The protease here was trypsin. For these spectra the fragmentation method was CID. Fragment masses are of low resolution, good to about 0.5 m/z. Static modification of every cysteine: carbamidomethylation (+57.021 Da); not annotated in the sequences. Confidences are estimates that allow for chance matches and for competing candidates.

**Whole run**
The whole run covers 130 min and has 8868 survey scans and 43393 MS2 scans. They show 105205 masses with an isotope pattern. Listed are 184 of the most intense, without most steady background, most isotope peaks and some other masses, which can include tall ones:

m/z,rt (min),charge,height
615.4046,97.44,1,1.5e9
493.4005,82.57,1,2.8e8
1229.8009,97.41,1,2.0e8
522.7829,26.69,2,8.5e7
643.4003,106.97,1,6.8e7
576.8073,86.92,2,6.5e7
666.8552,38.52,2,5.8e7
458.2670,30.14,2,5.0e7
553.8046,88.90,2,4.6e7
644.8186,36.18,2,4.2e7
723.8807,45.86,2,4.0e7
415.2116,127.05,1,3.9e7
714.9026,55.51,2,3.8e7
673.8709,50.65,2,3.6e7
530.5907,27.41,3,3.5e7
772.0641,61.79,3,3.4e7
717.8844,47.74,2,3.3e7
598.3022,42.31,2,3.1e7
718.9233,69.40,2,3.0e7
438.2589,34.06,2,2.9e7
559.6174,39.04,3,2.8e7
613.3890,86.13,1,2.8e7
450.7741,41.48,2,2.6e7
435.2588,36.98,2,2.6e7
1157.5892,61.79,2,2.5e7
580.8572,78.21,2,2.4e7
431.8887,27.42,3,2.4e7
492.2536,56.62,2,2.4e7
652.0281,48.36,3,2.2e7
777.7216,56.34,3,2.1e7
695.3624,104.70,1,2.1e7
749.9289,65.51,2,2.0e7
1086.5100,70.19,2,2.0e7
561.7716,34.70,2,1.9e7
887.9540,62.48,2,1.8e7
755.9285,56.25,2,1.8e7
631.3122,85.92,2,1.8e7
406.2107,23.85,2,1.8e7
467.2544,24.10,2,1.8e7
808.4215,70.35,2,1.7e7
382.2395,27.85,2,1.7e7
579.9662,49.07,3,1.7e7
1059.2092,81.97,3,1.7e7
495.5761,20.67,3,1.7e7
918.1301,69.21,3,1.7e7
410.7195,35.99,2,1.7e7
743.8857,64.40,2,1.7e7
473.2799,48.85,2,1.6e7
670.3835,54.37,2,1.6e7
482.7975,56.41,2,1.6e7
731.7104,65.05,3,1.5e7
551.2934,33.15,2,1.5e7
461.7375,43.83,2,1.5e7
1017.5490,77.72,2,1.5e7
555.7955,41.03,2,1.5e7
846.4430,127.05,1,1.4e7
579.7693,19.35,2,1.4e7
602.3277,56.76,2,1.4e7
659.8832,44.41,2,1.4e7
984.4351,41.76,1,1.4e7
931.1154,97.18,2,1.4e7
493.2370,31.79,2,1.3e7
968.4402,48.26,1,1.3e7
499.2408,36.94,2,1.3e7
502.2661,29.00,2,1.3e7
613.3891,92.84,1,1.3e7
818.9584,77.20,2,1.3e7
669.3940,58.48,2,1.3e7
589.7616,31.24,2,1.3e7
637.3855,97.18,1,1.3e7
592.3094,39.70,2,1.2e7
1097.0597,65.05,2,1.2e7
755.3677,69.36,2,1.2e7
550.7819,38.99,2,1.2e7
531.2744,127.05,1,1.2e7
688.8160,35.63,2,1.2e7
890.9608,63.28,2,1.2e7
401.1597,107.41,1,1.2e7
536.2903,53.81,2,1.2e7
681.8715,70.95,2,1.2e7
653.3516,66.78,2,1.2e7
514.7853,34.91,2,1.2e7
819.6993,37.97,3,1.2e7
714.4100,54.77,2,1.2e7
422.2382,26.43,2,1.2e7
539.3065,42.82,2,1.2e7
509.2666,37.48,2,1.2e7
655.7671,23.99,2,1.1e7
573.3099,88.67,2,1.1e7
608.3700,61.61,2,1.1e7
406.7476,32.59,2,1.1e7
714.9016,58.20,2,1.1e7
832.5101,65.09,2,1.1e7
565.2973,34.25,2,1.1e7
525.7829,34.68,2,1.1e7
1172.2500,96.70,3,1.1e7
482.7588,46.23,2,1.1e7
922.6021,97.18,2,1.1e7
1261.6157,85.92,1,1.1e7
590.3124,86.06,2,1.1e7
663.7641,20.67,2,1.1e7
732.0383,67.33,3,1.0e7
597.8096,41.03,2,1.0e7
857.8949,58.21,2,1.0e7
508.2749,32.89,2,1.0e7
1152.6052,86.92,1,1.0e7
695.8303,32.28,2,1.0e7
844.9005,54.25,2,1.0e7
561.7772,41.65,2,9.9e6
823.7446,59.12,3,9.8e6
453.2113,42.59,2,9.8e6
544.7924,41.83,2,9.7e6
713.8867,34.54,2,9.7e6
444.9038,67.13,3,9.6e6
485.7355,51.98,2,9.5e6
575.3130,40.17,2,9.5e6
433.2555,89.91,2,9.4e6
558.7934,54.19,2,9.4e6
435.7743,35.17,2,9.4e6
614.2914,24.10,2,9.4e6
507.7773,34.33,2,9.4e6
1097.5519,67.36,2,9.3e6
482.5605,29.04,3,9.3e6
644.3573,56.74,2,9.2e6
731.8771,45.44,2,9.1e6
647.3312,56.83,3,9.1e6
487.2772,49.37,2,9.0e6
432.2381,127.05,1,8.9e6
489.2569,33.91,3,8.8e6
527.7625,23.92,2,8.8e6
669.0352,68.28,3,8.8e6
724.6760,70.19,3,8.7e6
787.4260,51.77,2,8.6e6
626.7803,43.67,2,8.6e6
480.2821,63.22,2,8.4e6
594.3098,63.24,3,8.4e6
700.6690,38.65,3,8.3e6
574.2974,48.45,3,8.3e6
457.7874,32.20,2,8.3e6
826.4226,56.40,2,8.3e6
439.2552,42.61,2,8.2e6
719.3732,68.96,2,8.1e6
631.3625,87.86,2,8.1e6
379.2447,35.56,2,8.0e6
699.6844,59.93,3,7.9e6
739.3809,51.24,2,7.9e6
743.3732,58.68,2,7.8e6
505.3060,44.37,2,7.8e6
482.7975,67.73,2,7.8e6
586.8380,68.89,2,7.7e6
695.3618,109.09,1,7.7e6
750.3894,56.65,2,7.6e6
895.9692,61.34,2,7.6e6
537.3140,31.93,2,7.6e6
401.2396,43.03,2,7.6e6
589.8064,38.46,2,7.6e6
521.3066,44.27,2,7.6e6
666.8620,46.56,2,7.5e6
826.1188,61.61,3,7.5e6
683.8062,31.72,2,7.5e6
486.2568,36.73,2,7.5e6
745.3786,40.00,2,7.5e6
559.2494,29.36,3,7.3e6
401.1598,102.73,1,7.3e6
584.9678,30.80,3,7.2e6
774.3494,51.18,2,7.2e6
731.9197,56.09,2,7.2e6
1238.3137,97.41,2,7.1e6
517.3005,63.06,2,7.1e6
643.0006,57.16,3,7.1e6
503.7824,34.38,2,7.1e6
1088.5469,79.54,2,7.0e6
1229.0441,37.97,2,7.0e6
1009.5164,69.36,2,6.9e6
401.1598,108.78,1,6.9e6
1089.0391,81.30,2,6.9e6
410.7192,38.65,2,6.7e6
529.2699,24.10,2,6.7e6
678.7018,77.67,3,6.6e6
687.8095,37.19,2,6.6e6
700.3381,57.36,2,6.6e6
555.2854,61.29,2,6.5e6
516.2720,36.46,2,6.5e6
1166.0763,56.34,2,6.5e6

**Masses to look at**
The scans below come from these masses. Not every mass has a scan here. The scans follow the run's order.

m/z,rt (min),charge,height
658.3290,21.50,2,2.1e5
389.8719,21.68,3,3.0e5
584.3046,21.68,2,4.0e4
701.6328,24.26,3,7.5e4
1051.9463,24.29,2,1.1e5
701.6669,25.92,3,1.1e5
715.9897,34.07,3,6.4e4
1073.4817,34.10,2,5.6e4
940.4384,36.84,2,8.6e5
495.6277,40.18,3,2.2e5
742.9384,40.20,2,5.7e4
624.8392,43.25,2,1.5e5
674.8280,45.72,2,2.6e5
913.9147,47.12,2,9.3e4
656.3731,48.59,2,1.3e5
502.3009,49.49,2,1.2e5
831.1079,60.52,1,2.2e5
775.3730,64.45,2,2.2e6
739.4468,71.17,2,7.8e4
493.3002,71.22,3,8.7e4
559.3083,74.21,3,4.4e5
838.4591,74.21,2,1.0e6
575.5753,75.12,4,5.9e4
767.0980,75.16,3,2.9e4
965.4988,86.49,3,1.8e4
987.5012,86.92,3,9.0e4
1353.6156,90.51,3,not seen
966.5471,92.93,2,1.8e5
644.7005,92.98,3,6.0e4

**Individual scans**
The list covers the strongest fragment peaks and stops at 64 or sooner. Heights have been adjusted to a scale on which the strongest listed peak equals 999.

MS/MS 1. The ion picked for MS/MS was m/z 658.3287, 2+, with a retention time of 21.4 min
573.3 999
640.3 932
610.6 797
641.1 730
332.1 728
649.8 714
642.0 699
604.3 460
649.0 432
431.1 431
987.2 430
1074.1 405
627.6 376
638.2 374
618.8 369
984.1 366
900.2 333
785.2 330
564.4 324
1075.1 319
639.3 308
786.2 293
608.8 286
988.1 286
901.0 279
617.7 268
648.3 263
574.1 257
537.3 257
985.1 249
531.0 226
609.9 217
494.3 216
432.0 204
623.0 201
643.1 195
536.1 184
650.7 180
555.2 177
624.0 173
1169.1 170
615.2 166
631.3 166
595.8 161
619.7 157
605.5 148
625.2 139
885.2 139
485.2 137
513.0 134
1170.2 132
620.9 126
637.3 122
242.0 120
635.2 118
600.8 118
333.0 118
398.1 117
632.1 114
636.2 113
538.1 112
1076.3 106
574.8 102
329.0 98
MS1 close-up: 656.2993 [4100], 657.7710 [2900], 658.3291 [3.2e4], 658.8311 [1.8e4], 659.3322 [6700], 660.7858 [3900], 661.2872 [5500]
Putative peptide: VAASSDEPQVGQK (prob. 99%)
Fragment ions: 573.3 = y(11)++ | 332.1 = y(3) | 649.0 = precursor-H2O++ | 431.1 = y(4) | 987.2 = y(9) | 1074.1 = y(10) | 984.1 = b(10) | 900.2 = y(8) | 785.2 = y(7) | 1075.1 = y(10) iso1 | 608.8 = y(12)++ | 988.1 = y(9) iso1 | 985.1 = b(10) iso1 | 531.0 = b(6) | 494.3 = y(9)++ | 1169.1 = b(12) | 885.2 = b(9) | 513.0 = b(6)-H2O | 1170.2 = b(12) iso1 | 242.0 = b(3) | 398.1 = b(5)-H2O | 329.0 = b(4)

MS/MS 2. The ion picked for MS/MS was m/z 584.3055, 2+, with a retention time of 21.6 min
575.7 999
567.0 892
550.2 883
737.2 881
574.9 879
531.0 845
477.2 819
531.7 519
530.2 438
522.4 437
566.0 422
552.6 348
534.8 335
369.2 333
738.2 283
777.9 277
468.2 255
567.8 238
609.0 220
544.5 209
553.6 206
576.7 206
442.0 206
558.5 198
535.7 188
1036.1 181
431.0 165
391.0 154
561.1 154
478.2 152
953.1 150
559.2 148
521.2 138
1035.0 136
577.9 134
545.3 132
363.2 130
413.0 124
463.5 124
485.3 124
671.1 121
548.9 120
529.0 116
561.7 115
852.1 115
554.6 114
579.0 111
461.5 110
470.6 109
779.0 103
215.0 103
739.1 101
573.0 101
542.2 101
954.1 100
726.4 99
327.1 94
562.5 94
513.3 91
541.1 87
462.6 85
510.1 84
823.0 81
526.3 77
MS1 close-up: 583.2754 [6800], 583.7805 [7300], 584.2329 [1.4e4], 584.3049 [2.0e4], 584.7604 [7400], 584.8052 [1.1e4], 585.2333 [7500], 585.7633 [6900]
Putative peptide: VDTDPVVHASK (prob. 99%)
Fragment ions: 575.7 = precursor-H2O++ | 737.2 = y(7) | 477.2 = y(9)++ | 534.8 = y(10)++ | 369.2 = y(7)++ | 738.2 = y(7) iso1 | 431.0 = b(4) | 215.0 = b(2) | 726.4 = b(7) | 510.1 = b(5)-H2O

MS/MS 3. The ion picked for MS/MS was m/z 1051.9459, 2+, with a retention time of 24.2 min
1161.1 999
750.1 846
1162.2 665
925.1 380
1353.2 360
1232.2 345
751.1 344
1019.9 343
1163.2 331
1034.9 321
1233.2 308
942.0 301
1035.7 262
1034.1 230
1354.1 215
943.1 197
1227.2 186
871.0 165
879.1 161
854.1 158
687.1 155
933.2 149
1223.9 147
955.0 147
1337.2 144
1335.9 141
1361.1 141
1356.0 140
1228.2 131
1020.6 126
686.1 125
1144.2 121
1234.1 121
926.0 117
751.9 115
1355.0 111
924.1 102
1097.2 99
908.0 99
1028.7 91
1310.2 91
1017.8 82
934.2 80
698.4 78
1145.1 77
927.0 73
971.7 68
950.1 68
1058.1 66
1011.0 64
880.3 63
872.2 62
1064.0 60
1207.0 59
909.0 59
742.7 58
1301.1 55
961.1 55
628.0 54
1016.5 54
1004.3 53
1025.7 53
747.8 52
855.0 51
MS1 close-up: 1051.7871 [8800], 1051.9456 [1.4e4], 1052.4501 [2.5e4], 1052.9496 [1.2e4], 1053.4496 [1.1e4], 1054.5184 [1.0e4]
Putative peptide: SPAEENNEAPNAEPM[+15.9949]ETEK (prob. 99%)
Fragment ions: 1161.1 = y(10) | 750.1 = y(6) | 1162.2 = y(10) iso1 | 925.1 = b(9)-NH3 | 1353.2 = b(13) | 1232.2 = y(11) | 751.1 = y(6) iso1 | 1233.2 = y(11) iso1 | 942.0 = b(9) | 1354.1 = b(13) iso1 | 943.1 = b(9) iso1 | 871.0 = b(8) | 879.1 = y(7) | 1144.2 = y(10)-NH3 | 926.0 = b(9)-NH3 iso1 | 924.1 = y(16)++ or b(9)-H2O | 1145.1 = y(10)-NH3 iso1 | 950.1 = y(8) | 872.2 = b(8) iso1 | 628.0 = b(6)

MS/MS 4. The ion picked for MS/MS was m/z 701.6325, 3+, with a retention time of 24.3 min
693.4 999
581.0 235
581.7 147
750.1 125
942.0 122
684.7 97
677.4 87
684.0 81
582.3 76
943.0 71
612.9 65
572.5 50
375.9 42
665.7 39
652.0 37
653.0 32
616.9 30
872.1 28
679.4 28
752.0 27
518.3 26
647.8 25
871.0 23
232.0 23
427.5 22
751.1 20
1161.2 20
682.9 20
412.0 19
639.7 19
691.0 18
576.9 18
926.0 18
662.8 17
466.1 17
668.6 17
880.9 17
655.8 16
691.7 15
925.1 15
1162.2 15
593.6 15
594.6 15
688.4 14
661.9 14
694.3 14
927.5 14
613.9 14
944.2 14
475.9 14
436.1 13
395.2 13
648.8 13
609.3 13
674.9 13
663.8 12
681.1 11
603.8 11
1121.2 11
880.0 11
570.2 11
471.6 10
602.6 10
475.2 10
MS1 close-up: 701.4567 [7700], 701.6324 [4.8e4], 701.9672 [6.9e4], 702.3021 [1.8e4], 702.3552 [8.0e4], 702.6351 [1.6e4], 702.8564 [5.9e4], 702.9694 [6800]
Same neutral mass as scan 3, at another charge and at about the same time. Recurring here: scan 3's b(8), b(9), y(6) and y(10).
Putative peptide: SPAEENNEAPNAEPM[+15.9949]ETEK (prob. 90%)
Fragment ions: 581.0 = y(10)++ | 750.1 = y(6) | 942.0 = b(9) | 677.4 = b(13)++ | 943.0 = b(9) iso1 | 616.9 = y(11)++ | 871.0 = b(8) | 751.1 = y(6) iso1 | 1161.2 = y(10) | 1162.2 = y(10) iso1

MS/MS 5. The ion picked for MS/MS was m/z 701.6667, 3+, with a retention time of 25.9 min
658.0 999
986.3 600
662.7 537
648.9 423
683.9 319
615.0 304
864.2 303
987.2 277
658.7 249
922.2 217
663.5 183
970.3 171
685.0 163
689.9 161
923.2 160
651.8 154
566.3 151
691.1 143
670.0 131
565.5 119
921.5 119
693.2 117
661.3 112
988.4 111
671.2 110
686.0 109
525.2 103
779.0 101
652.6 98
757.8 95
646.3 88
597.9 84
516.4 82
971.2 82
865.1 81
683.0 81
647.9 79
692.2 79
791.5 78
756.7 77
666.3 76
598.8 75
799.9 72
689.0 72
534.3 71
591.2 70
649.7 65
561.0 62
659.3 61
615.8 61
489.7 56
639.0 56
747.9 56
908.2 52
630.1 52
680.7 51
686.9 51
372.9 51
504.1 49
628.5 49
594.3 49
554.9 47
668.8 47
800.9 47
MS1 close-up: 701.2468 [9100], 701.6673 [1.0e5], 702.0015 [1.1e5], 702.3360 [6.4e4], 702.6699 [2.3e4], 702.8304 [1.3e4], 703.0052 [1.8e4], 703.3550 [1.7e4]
Putative peptide: HKDSAVQETAQESTSKDEL (prob. 99%)
Fragment ions: 658.0 = b(18)+++ | 986.3 = b(18)++ | 662.7 = b(12)++ | 615.0 = b(17)+++ | 864.2 = b(16)++ | 922.2 = b(17)++ | 591.2 = y(5)

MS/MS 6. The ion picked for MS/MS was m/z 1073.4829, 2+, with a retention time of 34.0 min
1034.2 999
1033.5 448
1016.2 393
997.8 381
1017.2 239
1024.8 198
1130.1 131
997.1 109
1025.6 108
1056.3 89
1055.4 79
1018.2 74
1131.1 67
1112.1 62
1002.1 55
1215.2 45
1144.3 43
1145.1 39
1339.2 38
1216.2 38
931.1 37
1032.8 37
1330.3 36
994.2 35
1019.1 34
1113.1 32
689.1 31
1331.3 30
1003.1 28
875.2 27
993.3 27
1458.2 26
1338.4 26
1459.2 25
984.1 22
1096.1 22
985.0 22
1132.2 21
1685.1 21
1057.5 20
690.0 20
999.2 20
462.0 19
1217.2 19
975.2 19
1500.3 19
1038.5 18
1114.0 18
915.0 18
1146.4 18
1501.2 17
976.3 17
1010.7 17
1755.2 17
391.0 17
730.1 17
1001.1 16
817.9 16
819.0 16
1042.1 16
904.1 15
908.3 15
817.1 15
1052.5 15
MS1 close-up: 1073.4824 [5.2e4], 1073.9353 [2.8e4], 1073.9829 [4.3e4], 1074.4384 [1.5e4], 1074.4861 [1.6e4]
Putative peptide: SQDVEEQDAQPTENIASER (prob. 99%)
Fragment ions: 1016.2 = y(9) | 1017.2 = y(9) iso1 | 1130.1 = b(10) | 1131.1 = b(10) iso1 | 1112.1 = b(10)-H2O | 1002.1 = b(9) | 1215.2 = y(11) | 1144.3 = y(10) | 1145.1 = y(10) iso1 | 1216.2 = y(11) iso1 | 931.1 = b(8) | 1330.3 = y(12) | 689.1 = y(6) | 1331.3 = y(12) iso1 | 1003.1 = b(9) iso1 | 984.1 = b(9)-H2O

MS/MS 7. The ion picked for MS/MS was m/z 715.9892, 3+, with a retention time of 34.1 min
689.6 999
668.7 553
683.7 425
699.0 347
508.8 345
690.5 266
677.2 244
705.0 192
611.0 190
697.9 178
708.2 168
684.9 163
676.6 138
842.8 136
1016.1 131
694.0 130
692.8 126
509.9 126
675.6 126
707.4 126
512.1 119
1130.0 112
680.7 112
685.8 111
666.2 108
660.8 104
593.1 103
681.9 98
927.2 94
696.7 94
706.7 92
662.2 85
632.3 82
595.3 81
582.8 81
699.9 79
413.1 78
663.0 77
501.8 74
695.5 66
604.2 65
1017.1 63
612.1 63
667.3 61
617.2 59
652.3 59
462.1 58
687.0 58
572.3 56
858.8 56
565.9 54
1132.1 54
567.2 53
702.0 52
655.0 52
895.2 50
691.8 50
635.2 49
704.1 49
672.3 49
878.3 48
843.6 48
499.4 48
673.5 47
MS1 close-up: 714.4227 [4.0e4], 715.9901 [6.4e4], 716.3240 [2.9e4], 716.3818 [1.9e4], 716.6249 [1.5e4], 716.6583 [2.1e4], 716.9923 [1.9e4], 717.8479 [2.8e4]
Putative peptide: SQDVEEQDAQPTENIASER (prob. 90%)
Fragment ions: 508.8 = y(9)++ | 842.8 = b(15)++ | 1016.1 = y(9) | 1130.0 = b(10) | 1017.1 = y(9) iso1 | 462.1 = y(4) | 858.8 = y(15)++ | 878.3 = b(16)++

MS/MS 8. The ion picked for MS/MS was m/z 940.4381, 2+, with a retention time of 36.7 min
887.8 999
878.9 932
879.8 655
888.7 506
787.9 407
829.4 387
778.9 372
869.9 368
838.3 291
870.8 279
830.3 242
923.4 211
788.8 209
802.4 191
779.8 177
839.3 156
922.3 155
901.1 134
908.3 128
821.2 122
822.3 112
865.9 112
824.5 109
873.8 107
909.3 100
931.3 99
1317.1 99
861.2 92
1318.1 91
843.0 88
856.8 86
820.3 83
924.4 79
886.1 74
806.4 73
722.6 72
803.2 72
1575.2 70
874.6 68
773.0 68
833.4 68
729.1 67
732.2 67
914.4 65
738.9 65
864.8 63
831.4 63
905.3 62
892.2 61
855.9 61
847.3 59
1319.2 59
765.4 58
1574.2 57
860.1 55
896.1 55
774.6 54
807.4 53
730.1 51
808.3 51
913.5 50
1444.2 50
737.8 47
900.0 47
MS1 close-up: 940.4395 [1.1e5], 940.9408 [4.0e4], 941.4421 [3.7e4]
Putative peptide: IYCSPHQGAGM[+15.9949]VGTVTVS (prob. 90%)
Fragment ions: 887.8 = b(17)++ | 787.9 = b(15)++ | 802.4 = y(16)++ | 931.3 = precursor-H2O++ | 722.6 = y(15)++

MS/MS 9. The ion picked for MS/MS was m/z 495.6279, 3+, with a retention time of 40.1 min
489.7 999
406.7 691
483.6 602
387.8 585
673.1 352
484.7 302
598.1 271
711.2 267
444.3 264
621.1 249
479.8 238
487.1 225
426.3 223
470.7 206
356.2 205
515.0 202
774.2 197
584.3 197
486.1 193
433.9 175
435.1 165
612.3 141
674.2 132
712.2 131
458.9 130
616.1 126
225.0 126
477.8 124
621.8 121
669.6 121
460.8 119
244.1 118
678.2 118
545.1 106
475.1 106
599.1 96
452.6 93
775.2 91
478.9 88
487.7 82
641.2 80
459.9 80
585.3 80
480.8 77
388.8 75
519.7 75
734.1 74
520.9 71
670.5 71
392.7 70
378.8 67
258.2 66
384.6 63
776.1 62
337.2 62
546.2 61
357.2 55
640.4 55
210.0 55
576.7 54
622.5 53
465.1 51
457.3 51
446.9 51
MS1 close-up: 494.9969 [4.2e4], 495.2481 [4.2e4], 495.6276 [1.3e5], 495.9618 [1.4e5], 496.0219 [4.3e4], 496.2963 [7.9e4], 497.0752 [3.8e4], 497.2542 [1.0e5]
Putative peptide: KQDIIITGASTLPK (prob. 99%)
Fragment ions: 489.7 = precursor-H2O+++ | 406.7 = b(7)++ | 387.8 = y(8)++ | 673.1 = y(7) | 598.1 = b(5) | 711.2 = b(6) | 444.3 = y(9)++ | 621.1 = b(12)++ | 470.7 = b(9)++ | 356.2 = b(6)++ | 774.2 = y(8) | 435.1 = b(8)++ or y(9)-H2O++ | 674.2 = y(7) iso1 | 712.2 = b(6) iso1 | 616.1 = y(6) | 669.6 = b(13)++ or y(13)-H2O++ | 244.1 = y(2) | 545.1 = y(5) | 599.1 = b(5) iso1 | 775.2 = y(8) iso1 | 337.2 = y(7)++

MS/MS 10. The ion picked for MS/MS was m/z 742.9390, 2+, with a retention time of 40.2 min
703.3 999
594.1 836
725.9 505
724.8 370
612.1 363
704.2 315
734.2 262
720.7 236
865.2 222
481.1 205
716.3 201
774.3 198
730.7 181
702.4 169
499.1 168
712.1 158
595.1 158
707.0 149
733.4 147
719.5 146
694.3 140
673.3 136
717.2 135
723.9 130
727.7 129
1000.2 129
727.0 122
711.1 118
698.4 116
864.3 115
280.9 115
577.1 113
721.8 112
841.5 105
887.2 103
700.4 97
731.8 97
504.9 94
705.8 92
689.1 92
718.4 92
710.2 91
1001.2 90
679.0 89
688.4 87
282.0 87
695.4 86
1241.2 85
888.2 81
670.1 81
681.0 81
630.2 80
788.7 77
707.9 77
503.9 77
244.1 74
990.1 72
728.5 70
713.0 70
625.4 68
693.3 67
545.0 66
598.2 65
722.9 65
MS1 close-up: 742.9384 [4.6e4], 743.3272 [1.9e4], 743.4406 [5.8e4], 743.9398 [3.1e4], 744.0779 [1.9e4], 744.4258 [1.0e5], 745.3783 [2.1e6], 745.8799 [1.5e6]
The same neutral mass as scan 9, at another charge and at about the same time. Shared peaks include that scan's y(2), y(7) and y(8).
Putative peptide: KQDIIITGASTLPK (prob. 99%)
Fragment ions: 734.2 = precursor-H2O++ | 774.3 = y(8) | 694.3 = b(6)-NH3 | 673.3 = y(7) | 679.0 = y(13)++ | 670.1 = b(13)++ or y(13)-H2O++ | 244.1 = y(2) | 693.3 = b(6)-H2O

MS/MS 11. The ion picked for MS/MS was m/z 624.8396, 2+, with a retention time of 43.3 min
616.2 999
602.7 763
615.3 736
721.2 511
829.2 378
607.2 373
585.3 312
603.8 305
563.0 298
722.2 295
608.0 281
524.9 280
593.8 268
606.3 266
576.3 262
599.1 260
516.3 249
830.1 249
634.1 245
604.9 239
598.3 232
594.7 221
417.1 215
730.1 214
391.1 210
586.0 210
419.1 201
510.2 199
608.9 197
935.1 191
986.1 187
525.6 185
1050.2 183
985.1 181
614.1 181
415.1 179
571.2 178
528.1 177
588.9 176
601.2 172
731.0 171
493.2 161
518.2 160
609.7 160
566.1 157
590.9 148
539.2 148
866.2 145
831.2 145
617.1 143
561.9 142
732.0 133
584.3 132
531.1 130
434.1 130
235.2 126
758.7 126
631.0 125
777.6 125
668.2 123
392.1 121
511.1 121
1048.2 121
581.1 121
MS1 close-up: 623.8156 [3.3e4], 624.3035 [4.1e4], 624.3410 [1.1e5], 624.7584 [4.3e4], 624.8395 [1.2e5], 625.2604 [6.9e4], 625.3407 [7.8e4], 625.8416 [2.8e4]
Putative peptide: SLITISAEADTK (prob. 99%)
Fragment ions: 615.3 = b(6) | 721.2 = y(7) | 563.0 = y(5) | 722.2 = y(7) iso1 | 524.9 = y(10)++ | 634.1 = y(6) | 510.2 = b(5)-H2O | 935.1 = y(9) | 415.1 = b(4) | 528.1 = b(5) | 434.1 = y(4) | 668.2 = b(7)-H2O

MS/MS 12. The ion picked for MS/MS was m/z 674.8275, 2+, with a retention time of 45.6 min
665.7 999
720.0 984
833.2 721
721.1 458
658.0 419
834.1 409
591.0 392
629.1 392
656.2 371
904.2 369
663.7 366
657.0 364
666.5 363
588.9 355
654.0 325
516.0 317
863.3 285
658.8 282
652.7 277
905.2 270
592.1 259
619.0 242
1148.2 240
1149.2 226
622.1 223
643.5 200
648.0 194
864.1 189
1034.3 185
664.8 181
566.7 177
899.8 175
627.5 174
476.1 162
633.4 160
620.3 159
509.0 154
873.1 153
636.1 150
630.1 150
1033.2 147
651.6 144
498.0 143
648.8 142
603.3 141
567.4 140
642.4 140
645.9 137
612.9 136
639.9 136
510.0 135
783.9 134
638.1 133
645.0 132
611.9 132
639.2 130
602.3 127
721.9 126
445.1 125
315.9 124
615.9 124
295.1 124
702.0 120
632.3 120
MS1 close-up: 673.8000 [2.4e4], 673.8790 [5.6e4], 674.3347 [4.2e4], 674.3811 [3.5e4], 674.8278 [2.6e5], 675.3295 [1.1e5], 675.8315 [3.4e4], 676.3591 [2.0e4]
Putative peptide: LSDEAIEDSLEK (prob. 99%)
Fragment ions: 665.7 = precursor-H2O++ | 720.0 = y(6) | 833.2 = y(7) | 721.1 = y(6) iso1 | 834.1 = y(7) iso1 | 591.0 = y(5) | 629.1 = b(6) | 904.2 = y(8) | 516.0 = b(5) | 905.2 = y(8) iso1 | 1148.2 = y(10) | 476.1 = y(4) | 873.1 = b(8) | 630.1 = b(6) iso1 | 1033.2 = y(9) | 498.0 = b(5)-H2O | 445.1 = b(4) | 315.9 = b(3)

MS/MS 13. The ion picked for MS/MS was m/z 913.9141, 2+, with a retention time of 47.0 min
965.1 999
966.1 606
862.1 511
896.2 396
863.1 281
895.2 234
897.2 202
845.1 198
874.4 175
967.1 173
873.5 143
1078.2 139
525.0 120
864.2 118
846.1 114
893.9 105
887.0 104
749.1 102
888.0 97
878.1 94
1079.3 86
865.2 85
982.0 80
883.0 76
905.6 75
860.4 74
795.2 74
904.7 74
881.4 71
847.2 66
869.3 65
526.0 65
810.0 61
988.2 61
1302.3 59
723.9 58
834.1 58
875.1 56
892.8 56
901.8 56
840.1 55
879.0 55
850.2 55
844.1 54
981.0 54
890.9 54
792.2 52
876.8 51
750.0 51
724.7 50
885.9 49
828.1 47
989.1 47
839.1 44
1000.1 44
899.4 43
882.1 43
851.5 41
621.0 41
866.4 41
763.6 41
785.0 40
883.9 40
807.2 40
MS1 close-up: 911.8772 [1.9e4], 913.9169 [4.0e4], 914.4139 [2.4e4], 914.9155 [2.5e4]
Putative peptide: VNEDYQIPSGDDYGVR (prob. 90%)
Fragment ions: 965.1 = y(9) | 966.1 = y(9) iso1 | 862.1 = b(7) | 863.1 = b(7) iso1 | 845.1 = b(7)-NH3 | 1078.2 = y(10) | 846.1 = b(7)-NH3 iso1 | 749.1 = b(6) | 1079.3 = y(10) iso1 | 834.1 = a(7) | 850.2 = y(8)-H2O | 844.1 = b(7)-H2O | 750.0 = b(6) iso1 | 621.0 = b(5)

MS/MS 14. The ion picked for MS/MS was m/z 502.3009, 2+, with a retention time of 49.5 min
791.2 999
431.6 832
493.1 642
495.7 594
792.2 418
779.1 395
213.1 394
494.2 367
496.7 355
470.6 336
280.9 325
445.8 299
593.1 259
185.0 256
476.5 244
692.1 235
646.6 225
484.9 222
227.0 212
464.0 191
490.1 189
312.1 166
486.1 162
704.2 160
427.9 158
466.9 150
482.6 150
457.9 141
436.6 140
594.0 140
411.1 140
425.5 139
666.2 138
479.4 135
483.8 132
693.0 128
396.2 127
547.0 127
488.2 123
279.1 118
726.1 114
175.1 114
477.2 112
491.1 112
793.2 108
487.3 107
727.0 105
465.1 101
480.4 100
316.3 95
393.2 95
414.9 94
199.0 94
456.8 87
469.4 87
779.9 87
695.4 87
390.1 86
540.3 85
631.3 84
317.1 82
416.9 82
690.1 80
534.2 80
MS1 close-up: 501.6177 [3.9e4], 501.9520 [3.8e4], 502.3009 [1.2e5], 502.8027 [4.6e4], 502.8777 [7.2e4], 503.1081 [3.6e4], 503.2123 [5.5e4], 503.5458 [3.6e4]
Putative peptide: LVVVEFAAR (prob. 99%)
Fragment ions: 791.2 = y(7) | 493.1 = precursor-H2O++ | 792.2 = y(7) iso1 | 213.1 = b(2) | 445.8 = y(8)++ | 593.1 = y(5) | 185.0 = a(2) | 692.1 = y(6) | 464.0 = y(4) | 312.1 = b(3) | 411.1 = b(4) | 693.0 = y(6) iso1 | 396.2 = y(7)++ | 175.1 = y(1) | 393.2 = b(4)-H2O | 540.3 = b(5)

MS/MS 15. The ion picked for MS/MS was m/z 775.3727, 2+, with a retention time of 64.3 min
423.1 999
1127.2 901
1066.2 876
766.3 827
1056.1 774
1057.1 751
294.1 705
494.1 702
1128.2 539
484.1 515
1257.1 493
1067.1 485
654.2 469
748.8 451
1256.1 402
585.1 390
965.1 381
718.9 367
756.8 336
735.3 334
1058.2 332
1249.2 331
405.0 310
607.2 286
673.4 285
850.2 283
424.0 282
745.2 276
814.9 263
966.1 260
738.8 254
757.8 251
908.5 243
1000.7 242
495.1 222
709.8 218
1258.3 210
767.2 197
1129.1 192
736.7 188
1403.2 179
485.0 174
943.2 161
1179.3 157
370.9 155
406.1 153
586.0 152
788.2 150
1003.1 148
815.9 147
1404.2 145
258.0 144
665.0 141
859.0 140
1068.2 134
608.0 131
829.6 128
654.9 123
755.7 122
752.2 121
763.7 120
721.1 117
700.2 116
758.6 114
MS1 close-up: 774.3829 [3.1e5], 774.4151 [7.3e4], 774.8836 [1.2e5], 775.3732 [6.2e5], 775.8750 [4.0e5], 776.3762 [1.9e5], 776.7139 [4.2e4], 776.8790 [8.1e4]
Putative peptide: [+42.0106]-AEQLTDDQIAEFK (prob. 99%)
Fragment ions: 423.1 = y(3) | 1127.2 = b(10) | 1066.2 = y(9) | 766.3 = precursor-H2O++ | 1056.1 = b(9) | 294.1 = y(2) | 494.1 = y(4) | 1128.2 = b(10) iso1 | 484.1 = b(4) | 1067.1 = y(9) iso1 | 654.2 = y(11)++ | 585.1 = b(5) | 965.1 = y(8) | 718.9 = y(12)++ | 735.3 = y(6) | 607.2 = y(5) | 850.2 = y(7) | 424.0 = y(3) iso1 | 966.1 = y(8) iso1 | 495.1 = y(4) iso1 | 485.0 = b(4) iso1 | 943.2 = b(8) | 1179.3 = y(10) | 370.9 = b(3) | 586.0 = b(5) iso1 | 608.0 = y(5) iso1 | 700.2 = b(6)

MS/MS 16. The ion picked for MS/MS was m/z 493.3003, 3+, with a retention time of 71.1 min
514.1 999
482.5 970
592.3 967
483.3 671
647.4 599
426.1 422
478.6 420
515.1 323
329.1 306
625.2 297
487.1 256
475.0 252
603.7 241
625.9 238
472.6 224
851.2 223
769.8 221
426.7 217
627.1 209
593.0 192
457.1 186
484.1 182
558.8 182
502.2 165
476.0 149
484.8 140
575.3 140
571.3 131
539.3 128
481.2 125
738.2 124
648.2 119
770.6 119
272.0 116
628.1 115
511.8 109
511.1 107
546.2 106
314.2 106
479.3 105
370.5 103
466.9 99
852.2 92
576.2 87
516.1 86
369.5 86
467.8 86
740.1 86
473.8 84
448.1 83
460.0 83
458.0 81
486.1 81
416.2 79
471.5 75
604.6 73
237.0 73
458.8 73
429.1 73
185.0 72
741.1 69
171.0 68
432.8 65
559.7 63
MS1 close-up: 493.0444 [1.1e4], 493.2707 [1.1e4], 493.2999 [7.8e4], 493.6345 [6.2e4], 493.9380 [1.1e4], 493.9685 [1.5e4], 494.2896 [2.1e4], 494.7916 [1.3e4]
Putative peptide: ALAAVQALLLGQGPR (prob. 99%)
Fragment ions: 514.1 = y(5) | 482.5 = b(10)++ | 647.4 = y(13)++ | 426.1 = b(5) or b(9)++ | 515.1 = y(5) iso1 | 329.1 = y(3) | 625.2 = b(7) | 603.7 = b(13)++ | 457.1 = y(4) | 575.3 = b(12)++ | 272.0 = y(2) | 511.1 = b(11)++ | 314.2 = y(6)++ | 370.5 = y(7)++ | 369.5 = b(8)++ | 740.1 = y(7) | 185.0 = b(2)

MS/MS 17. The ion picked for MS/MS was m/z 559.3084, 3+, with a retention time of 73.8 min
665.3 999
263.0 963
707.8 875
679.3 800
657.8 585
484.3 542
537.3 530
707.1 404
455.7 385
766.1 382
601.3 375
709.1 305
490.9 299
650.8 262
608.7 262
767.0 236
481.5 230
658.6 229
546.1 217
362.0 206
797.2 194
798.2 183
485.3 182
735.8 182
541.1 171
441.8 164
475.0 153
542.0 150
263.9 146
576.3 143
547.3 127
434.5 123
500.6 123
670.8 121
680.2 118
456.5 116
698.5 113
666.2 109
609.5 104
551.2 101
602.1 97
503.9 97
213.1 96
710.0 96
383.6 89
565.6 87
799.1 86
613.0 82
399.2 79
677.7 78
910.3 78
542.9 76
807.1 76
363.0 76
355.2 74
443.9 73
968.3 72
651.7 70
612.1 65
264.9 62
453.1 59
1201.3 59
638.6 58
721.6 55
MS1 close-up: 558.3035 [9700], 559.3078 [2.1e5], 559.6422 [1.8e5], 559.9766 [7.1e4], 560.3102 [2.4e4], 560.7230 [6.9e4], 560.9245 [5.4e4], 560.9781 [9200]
Putative peptide: VLVTGAAGQIGYALVPM[+15.9949] (prob. 98%)
Fragment ions: 263.0 = y(2) | 707.8 = b(15)++ | 657.8 = b(14)++ | 484.3 = b(11)++ | 455.7 = b(10)++ | 766.1 = y(7) | 601.3 = b(13)++ | 709.1 = y(6) | 767.0 = y(7) iso1 | 546.1 = y(5) | 362.0 = y(3) | 797.2 = b(9) | 541.1 = b(6) | 475.0 = y(4) | 698.5 = b(15)-H2O++ | 213.1 = b(2) | 710.0 = y(6) iso1 | 565.6 = b(12)++ | 399.2 = b(9)++ | 910.3 = b(10) | 612.1 = b(7) | 1201.3 = b(13)

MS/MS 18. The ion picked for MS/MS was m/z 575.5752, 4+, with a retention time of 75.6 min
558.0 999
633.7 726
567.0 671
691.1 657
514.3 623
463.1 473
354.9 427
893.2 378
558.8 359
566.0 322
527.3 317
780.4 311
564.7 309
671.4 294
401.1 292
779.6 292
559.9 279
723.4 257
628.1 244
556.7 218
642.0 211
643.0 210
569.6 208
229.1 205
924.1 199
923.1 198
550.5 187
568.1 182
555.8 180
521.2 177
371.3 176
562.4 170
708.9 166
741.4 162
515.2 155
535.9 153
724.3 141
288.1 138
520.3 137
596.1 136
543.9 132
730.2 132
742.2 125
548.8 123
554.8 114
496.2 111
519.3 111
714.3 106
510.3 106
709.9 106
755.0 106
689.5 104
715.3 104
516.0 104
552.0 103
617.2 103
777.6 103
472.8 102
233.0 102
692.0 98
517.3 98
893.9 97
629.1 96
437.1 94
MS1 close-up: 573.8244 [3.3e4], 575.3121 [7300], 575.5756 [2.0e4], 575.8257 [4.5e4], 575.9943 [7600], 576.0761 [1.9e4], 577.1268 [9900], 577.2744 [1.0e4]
Putative peptide: LATLHHDELGQETLLNLLLR (prob. 99%)
Fragment ions: 558.0 = b(15)+++ | 633.7 = b(17)+++ | 514.3 = y(4) | 893.2 = b(16)++ | 401.1 = y(3) | 723.4 = b(13)++ or y(6)-H2O | 741.4 = y(6) | 515.2 = y(4) iso1 | 288.1 = y(2) | 496.2 = y(4)-H2O

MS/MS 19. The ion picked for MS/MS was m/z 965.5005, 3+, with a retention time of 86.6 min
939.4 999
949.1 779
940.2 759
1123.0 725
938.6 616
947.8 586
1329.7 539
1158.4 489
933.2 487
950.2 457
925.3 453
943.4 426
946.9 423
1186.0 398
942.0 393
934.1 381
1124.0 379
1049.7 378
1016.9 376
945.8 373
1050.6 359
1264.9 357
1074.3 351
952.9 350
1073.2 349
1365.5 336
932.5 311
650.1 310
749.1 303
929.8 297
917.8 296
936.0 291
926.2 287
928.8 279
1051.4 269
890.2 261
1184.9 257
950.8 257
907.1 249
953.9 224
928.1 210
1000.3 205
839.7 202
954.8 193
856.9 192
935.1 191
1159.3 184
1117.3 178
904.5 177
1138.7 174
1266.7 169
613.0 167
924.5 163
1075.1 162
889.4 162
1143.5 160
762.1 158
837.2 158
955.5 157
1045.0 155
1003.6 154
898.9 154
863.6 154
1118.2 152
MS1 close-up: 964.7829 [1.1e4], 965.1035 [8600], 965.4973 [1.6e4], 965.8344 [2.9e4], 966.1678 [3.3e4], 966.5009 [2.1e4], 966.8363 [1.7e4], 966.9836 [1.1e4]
Putative peptide: AGVAGAVPIPSDEEGKEAVIAALVANVEAM[+15.9949] (prob. 90%)
Fragment ions: 1123.0 = b(24)++ | 1329.7 = b(28)++ | 1016.9 = b(22)++ | 1365.5 = b(29)++ | 650.1 = y(6) | 749.1 = y(7) | 889.4 = b(19)++

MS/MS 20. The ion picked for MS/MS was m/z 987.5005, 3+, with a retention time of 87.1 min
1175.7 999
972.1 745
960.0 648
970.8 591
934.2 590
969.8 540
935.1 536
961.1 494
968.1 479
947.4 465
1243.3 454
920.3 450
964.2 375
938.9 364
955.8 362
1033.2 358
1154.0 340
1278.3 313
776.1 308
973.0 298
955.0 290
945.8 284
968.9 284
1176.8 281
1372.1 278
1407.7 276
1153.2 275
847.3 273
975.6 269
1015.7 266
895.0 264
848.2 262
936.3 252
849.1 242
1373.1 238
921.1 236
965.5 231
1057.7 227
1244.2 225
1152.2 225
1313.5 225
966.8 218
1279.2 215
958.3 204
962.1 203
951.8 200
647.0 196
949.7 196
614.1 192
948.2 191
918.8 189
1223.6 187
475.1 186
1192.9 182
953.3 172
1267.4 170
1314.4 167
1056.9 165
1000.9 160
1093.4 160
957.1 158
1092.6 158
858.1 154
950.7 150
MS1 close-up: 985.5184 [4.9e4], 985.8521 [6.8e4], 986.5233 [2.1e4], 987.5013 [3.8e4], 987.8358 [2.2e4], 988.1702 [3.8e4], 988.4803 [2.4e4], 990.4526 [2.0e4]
Putative peptide: P[+15.9949]CLNISTNVNLDGVDTSAILAEATSAVAK (prob. 30%)
Fragment ions: 1278.3 = b(25)-H2O++ | 1372.1 = b(27)++ | 1407.7 = b(28)++ | 1057.7 = b(20)++ | 1000.9 = b(19)++ | 1093.4 = b(21)++

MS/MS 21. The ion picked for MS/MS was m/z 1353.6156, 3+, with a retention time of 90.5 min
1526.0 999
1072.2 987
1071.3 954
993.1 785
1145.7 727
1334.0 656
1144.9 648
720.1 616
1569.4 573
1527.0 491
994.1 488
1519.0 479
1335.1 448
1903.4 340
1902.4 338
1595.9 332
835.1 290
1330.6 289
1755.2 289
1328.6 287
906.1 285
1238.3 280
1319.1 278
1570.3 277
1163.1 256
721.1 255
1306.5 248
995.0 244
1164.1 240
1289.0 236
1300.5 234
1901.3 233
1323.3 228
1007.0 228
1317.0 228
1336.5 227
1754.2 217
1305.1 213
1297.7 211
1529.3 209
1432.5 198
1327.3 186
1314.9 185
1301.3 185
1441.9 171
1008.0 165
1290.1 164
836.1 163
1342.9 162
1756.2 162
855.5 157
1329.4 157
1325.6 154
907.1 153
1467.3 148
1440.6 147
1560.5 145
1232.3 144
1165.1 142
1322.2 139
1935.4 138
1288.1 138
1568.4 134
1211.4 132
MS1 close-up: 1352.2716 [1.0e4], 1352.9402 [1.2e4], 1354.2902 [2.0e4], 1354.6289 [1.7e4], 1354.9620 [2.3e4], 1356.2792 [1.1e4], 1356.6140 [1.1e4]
Putative peptide: YLGPFSEQTPSYLTGEFPGDYGW[+15.9949]DTAGLSADPETFAR (prob. 25%) or YLGPFSEQTPSYLTGEFP[+15.9949]GDYGWDTAGLSADPETFAR (prob. 10%)
Localization is not certain.
Fragment ions, taking the likeliest candidate: 1071.3 = y(20)++ | 993.1 = y(9) | 1144.9 = y(21)++ | 720.1 = y(6) | 1569.4 = y(29)++ | 994.1 = y(9) iso1 | 1519.0 = y(28)++ | 835.1 = y(7) | 906.1 = y(8) | 1238.3 = y(23)++ | 1163.1 = y(11) | 721.1 = y(6) iso1 | 1305.1 = b(23)++ | 1432.5 = y(14)-H2O | 836.1 = y(7) iso1 | 907.1 = y(8) iso1 | 1288.1 = y(24)++

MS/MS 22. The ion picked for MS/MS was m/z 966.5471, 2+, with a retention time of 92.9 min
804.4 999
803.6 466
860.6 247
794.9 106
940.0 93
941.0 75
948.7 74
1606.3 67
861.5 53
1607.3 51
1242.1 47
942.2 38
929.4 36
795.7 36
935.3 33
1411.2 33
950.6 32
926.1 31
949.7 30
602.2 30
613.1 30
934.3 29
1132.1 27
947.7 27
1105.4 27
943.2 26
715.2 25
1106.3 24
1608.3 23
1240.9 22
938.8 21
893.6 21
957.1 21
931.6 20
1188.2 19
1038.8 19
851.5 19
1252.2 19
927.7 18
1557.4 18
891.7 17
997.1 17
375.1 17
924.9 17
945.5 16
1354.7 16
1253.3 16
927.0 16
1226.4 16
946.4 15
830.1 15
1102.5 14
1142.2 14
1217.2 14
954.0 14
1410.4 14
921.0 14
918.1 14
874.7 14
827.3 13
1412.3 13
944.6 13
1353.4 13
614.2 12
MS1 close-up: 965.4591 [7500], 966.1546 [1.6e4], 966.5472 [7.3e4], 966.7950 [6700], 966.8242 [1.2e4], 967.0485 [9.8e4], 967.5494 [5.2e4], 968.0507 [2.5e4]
Putative peptide: LVIPVGTFFQDLQVIDK (prob. 99%)
Fragment ions: 804.4 = y(14)++ | 860.6 = y(15)++ | 794.9 = y(14)-H2O++ | 602.2 = y(5)

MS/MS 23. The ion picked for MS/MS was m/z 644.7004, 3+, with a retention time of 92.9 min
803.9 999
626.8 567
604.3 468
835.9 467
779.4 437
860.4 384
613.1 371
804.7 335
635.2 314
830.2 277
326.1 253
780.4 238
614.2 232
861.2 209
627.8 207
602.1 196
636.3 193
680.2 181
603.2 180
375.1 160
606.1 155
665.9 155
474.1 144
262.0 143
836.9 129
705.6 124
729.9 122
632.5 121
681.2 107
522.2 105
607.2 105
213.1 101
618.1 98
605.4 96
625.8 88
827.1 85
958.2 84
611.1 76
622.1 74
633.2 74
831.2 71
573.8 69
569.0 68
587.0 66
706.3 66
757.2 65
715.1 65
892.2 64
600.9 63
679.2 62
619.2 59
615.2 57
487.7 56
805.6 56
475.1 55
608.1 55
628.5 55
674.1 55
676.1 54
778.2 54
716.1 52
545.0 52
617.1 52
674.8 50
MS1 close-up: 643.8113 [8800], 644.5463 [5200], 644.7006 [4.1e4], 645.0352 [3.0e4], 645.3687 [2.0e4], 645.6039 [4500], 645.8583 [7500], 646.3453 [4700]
The same neutral mass as scan 22, at another charge and at about the same time. Shared peaks include scan 22's y(5), y(14)++ and y(15)++.
Putative peptide: LVIPVGTFFQDLQVIDK (prob. 99%)
Fragment ions: 803.9 = y(14)++ | 626.8 = y(10)++ | 835.9 = b(15)++ | 779.4 = b(14)++ | 860.4 = y(15)++ | 830.2 = y(7) | 326.1 = b(3) | 602.1 = y(5) | 680.2 = b(7) | 375.1 = y(3) | 665.9 = b(12)++ | 474.1 = y(4) | 262.0 = y(2) | 729.9 = b(13)++ | 522.2 = b(5) | 213.1 = b(2) | 831.2 = y(7) iso1 | 487.7 = b(9)++ | 475.1 = y(4) iso1

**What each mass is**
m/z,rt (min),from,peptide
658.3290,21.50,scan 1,VAASSDEPQVGQK
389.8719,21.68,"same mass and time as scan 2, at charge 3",VDTDPVVHASK
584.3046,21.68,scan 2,VDTDPVVHASK
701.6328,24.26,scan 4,SPAEENNEAPNAEPM[+15.9949]ETEK
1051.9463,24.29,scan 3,SPAEENNEAPNAEPM[+15.9949]ETEK
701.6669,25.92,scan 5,HKDSAVQETAQESTSKDEL
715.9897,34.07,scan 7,SQDVEEQDAQPTENIASER
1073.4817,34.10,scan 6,SQDVEEQDAQPTENIASER
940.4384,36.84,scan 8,IYCSPHQGAGM[+15.9949]VGTVTVS
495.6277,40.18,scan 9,KQDIIITGASTLPK
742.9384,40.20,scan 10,KQDIIITGASTLPK
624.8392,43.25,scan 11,SLITISAEADTK
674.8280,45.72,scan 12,LSDEAIEDSLEK
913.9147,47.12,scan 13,VNEDYQIPSGDDYGVR
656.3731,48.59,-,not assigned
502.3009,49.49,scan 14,LVVVEFAAR
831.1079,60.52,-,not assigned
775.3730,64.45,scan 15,[+42.0106]-AEQLTDDQIAEFK
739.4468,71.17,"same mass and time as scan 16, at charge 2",ALAAVQALLLGQGPR
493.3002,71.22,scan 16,ALAAVQALLLGQGPR
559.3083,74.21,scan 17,VLVTGAAGQIGYALVPM[+15.9949]
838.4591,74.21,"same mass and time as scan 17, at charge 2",VLVTGAAGQIGYALVPM[+15.9949]
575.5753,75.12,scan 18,LATLHHDELGQETLLNLLLR
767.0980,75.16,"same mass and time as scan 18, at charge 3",LATLHHDELGQETLLNLLLR
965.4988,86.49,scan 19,AGVAGAVPIPSDEEGKEAVIAALVANVEAM[+15.9949]
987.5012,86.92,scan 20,P[+15.9949]CLNISTNVNLDGVDTSAILAEATSAVAK (only a guess)
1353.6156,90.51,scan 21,YLGPFSEQTPSYLTGEFPGDYGW[+15.9949]DTAGLSADPETFAR (only a guess)
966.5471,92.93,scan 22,LVIPVGTFFQDLQVIDK
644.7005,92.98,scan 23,LVIPVGTFFQDLQVIDK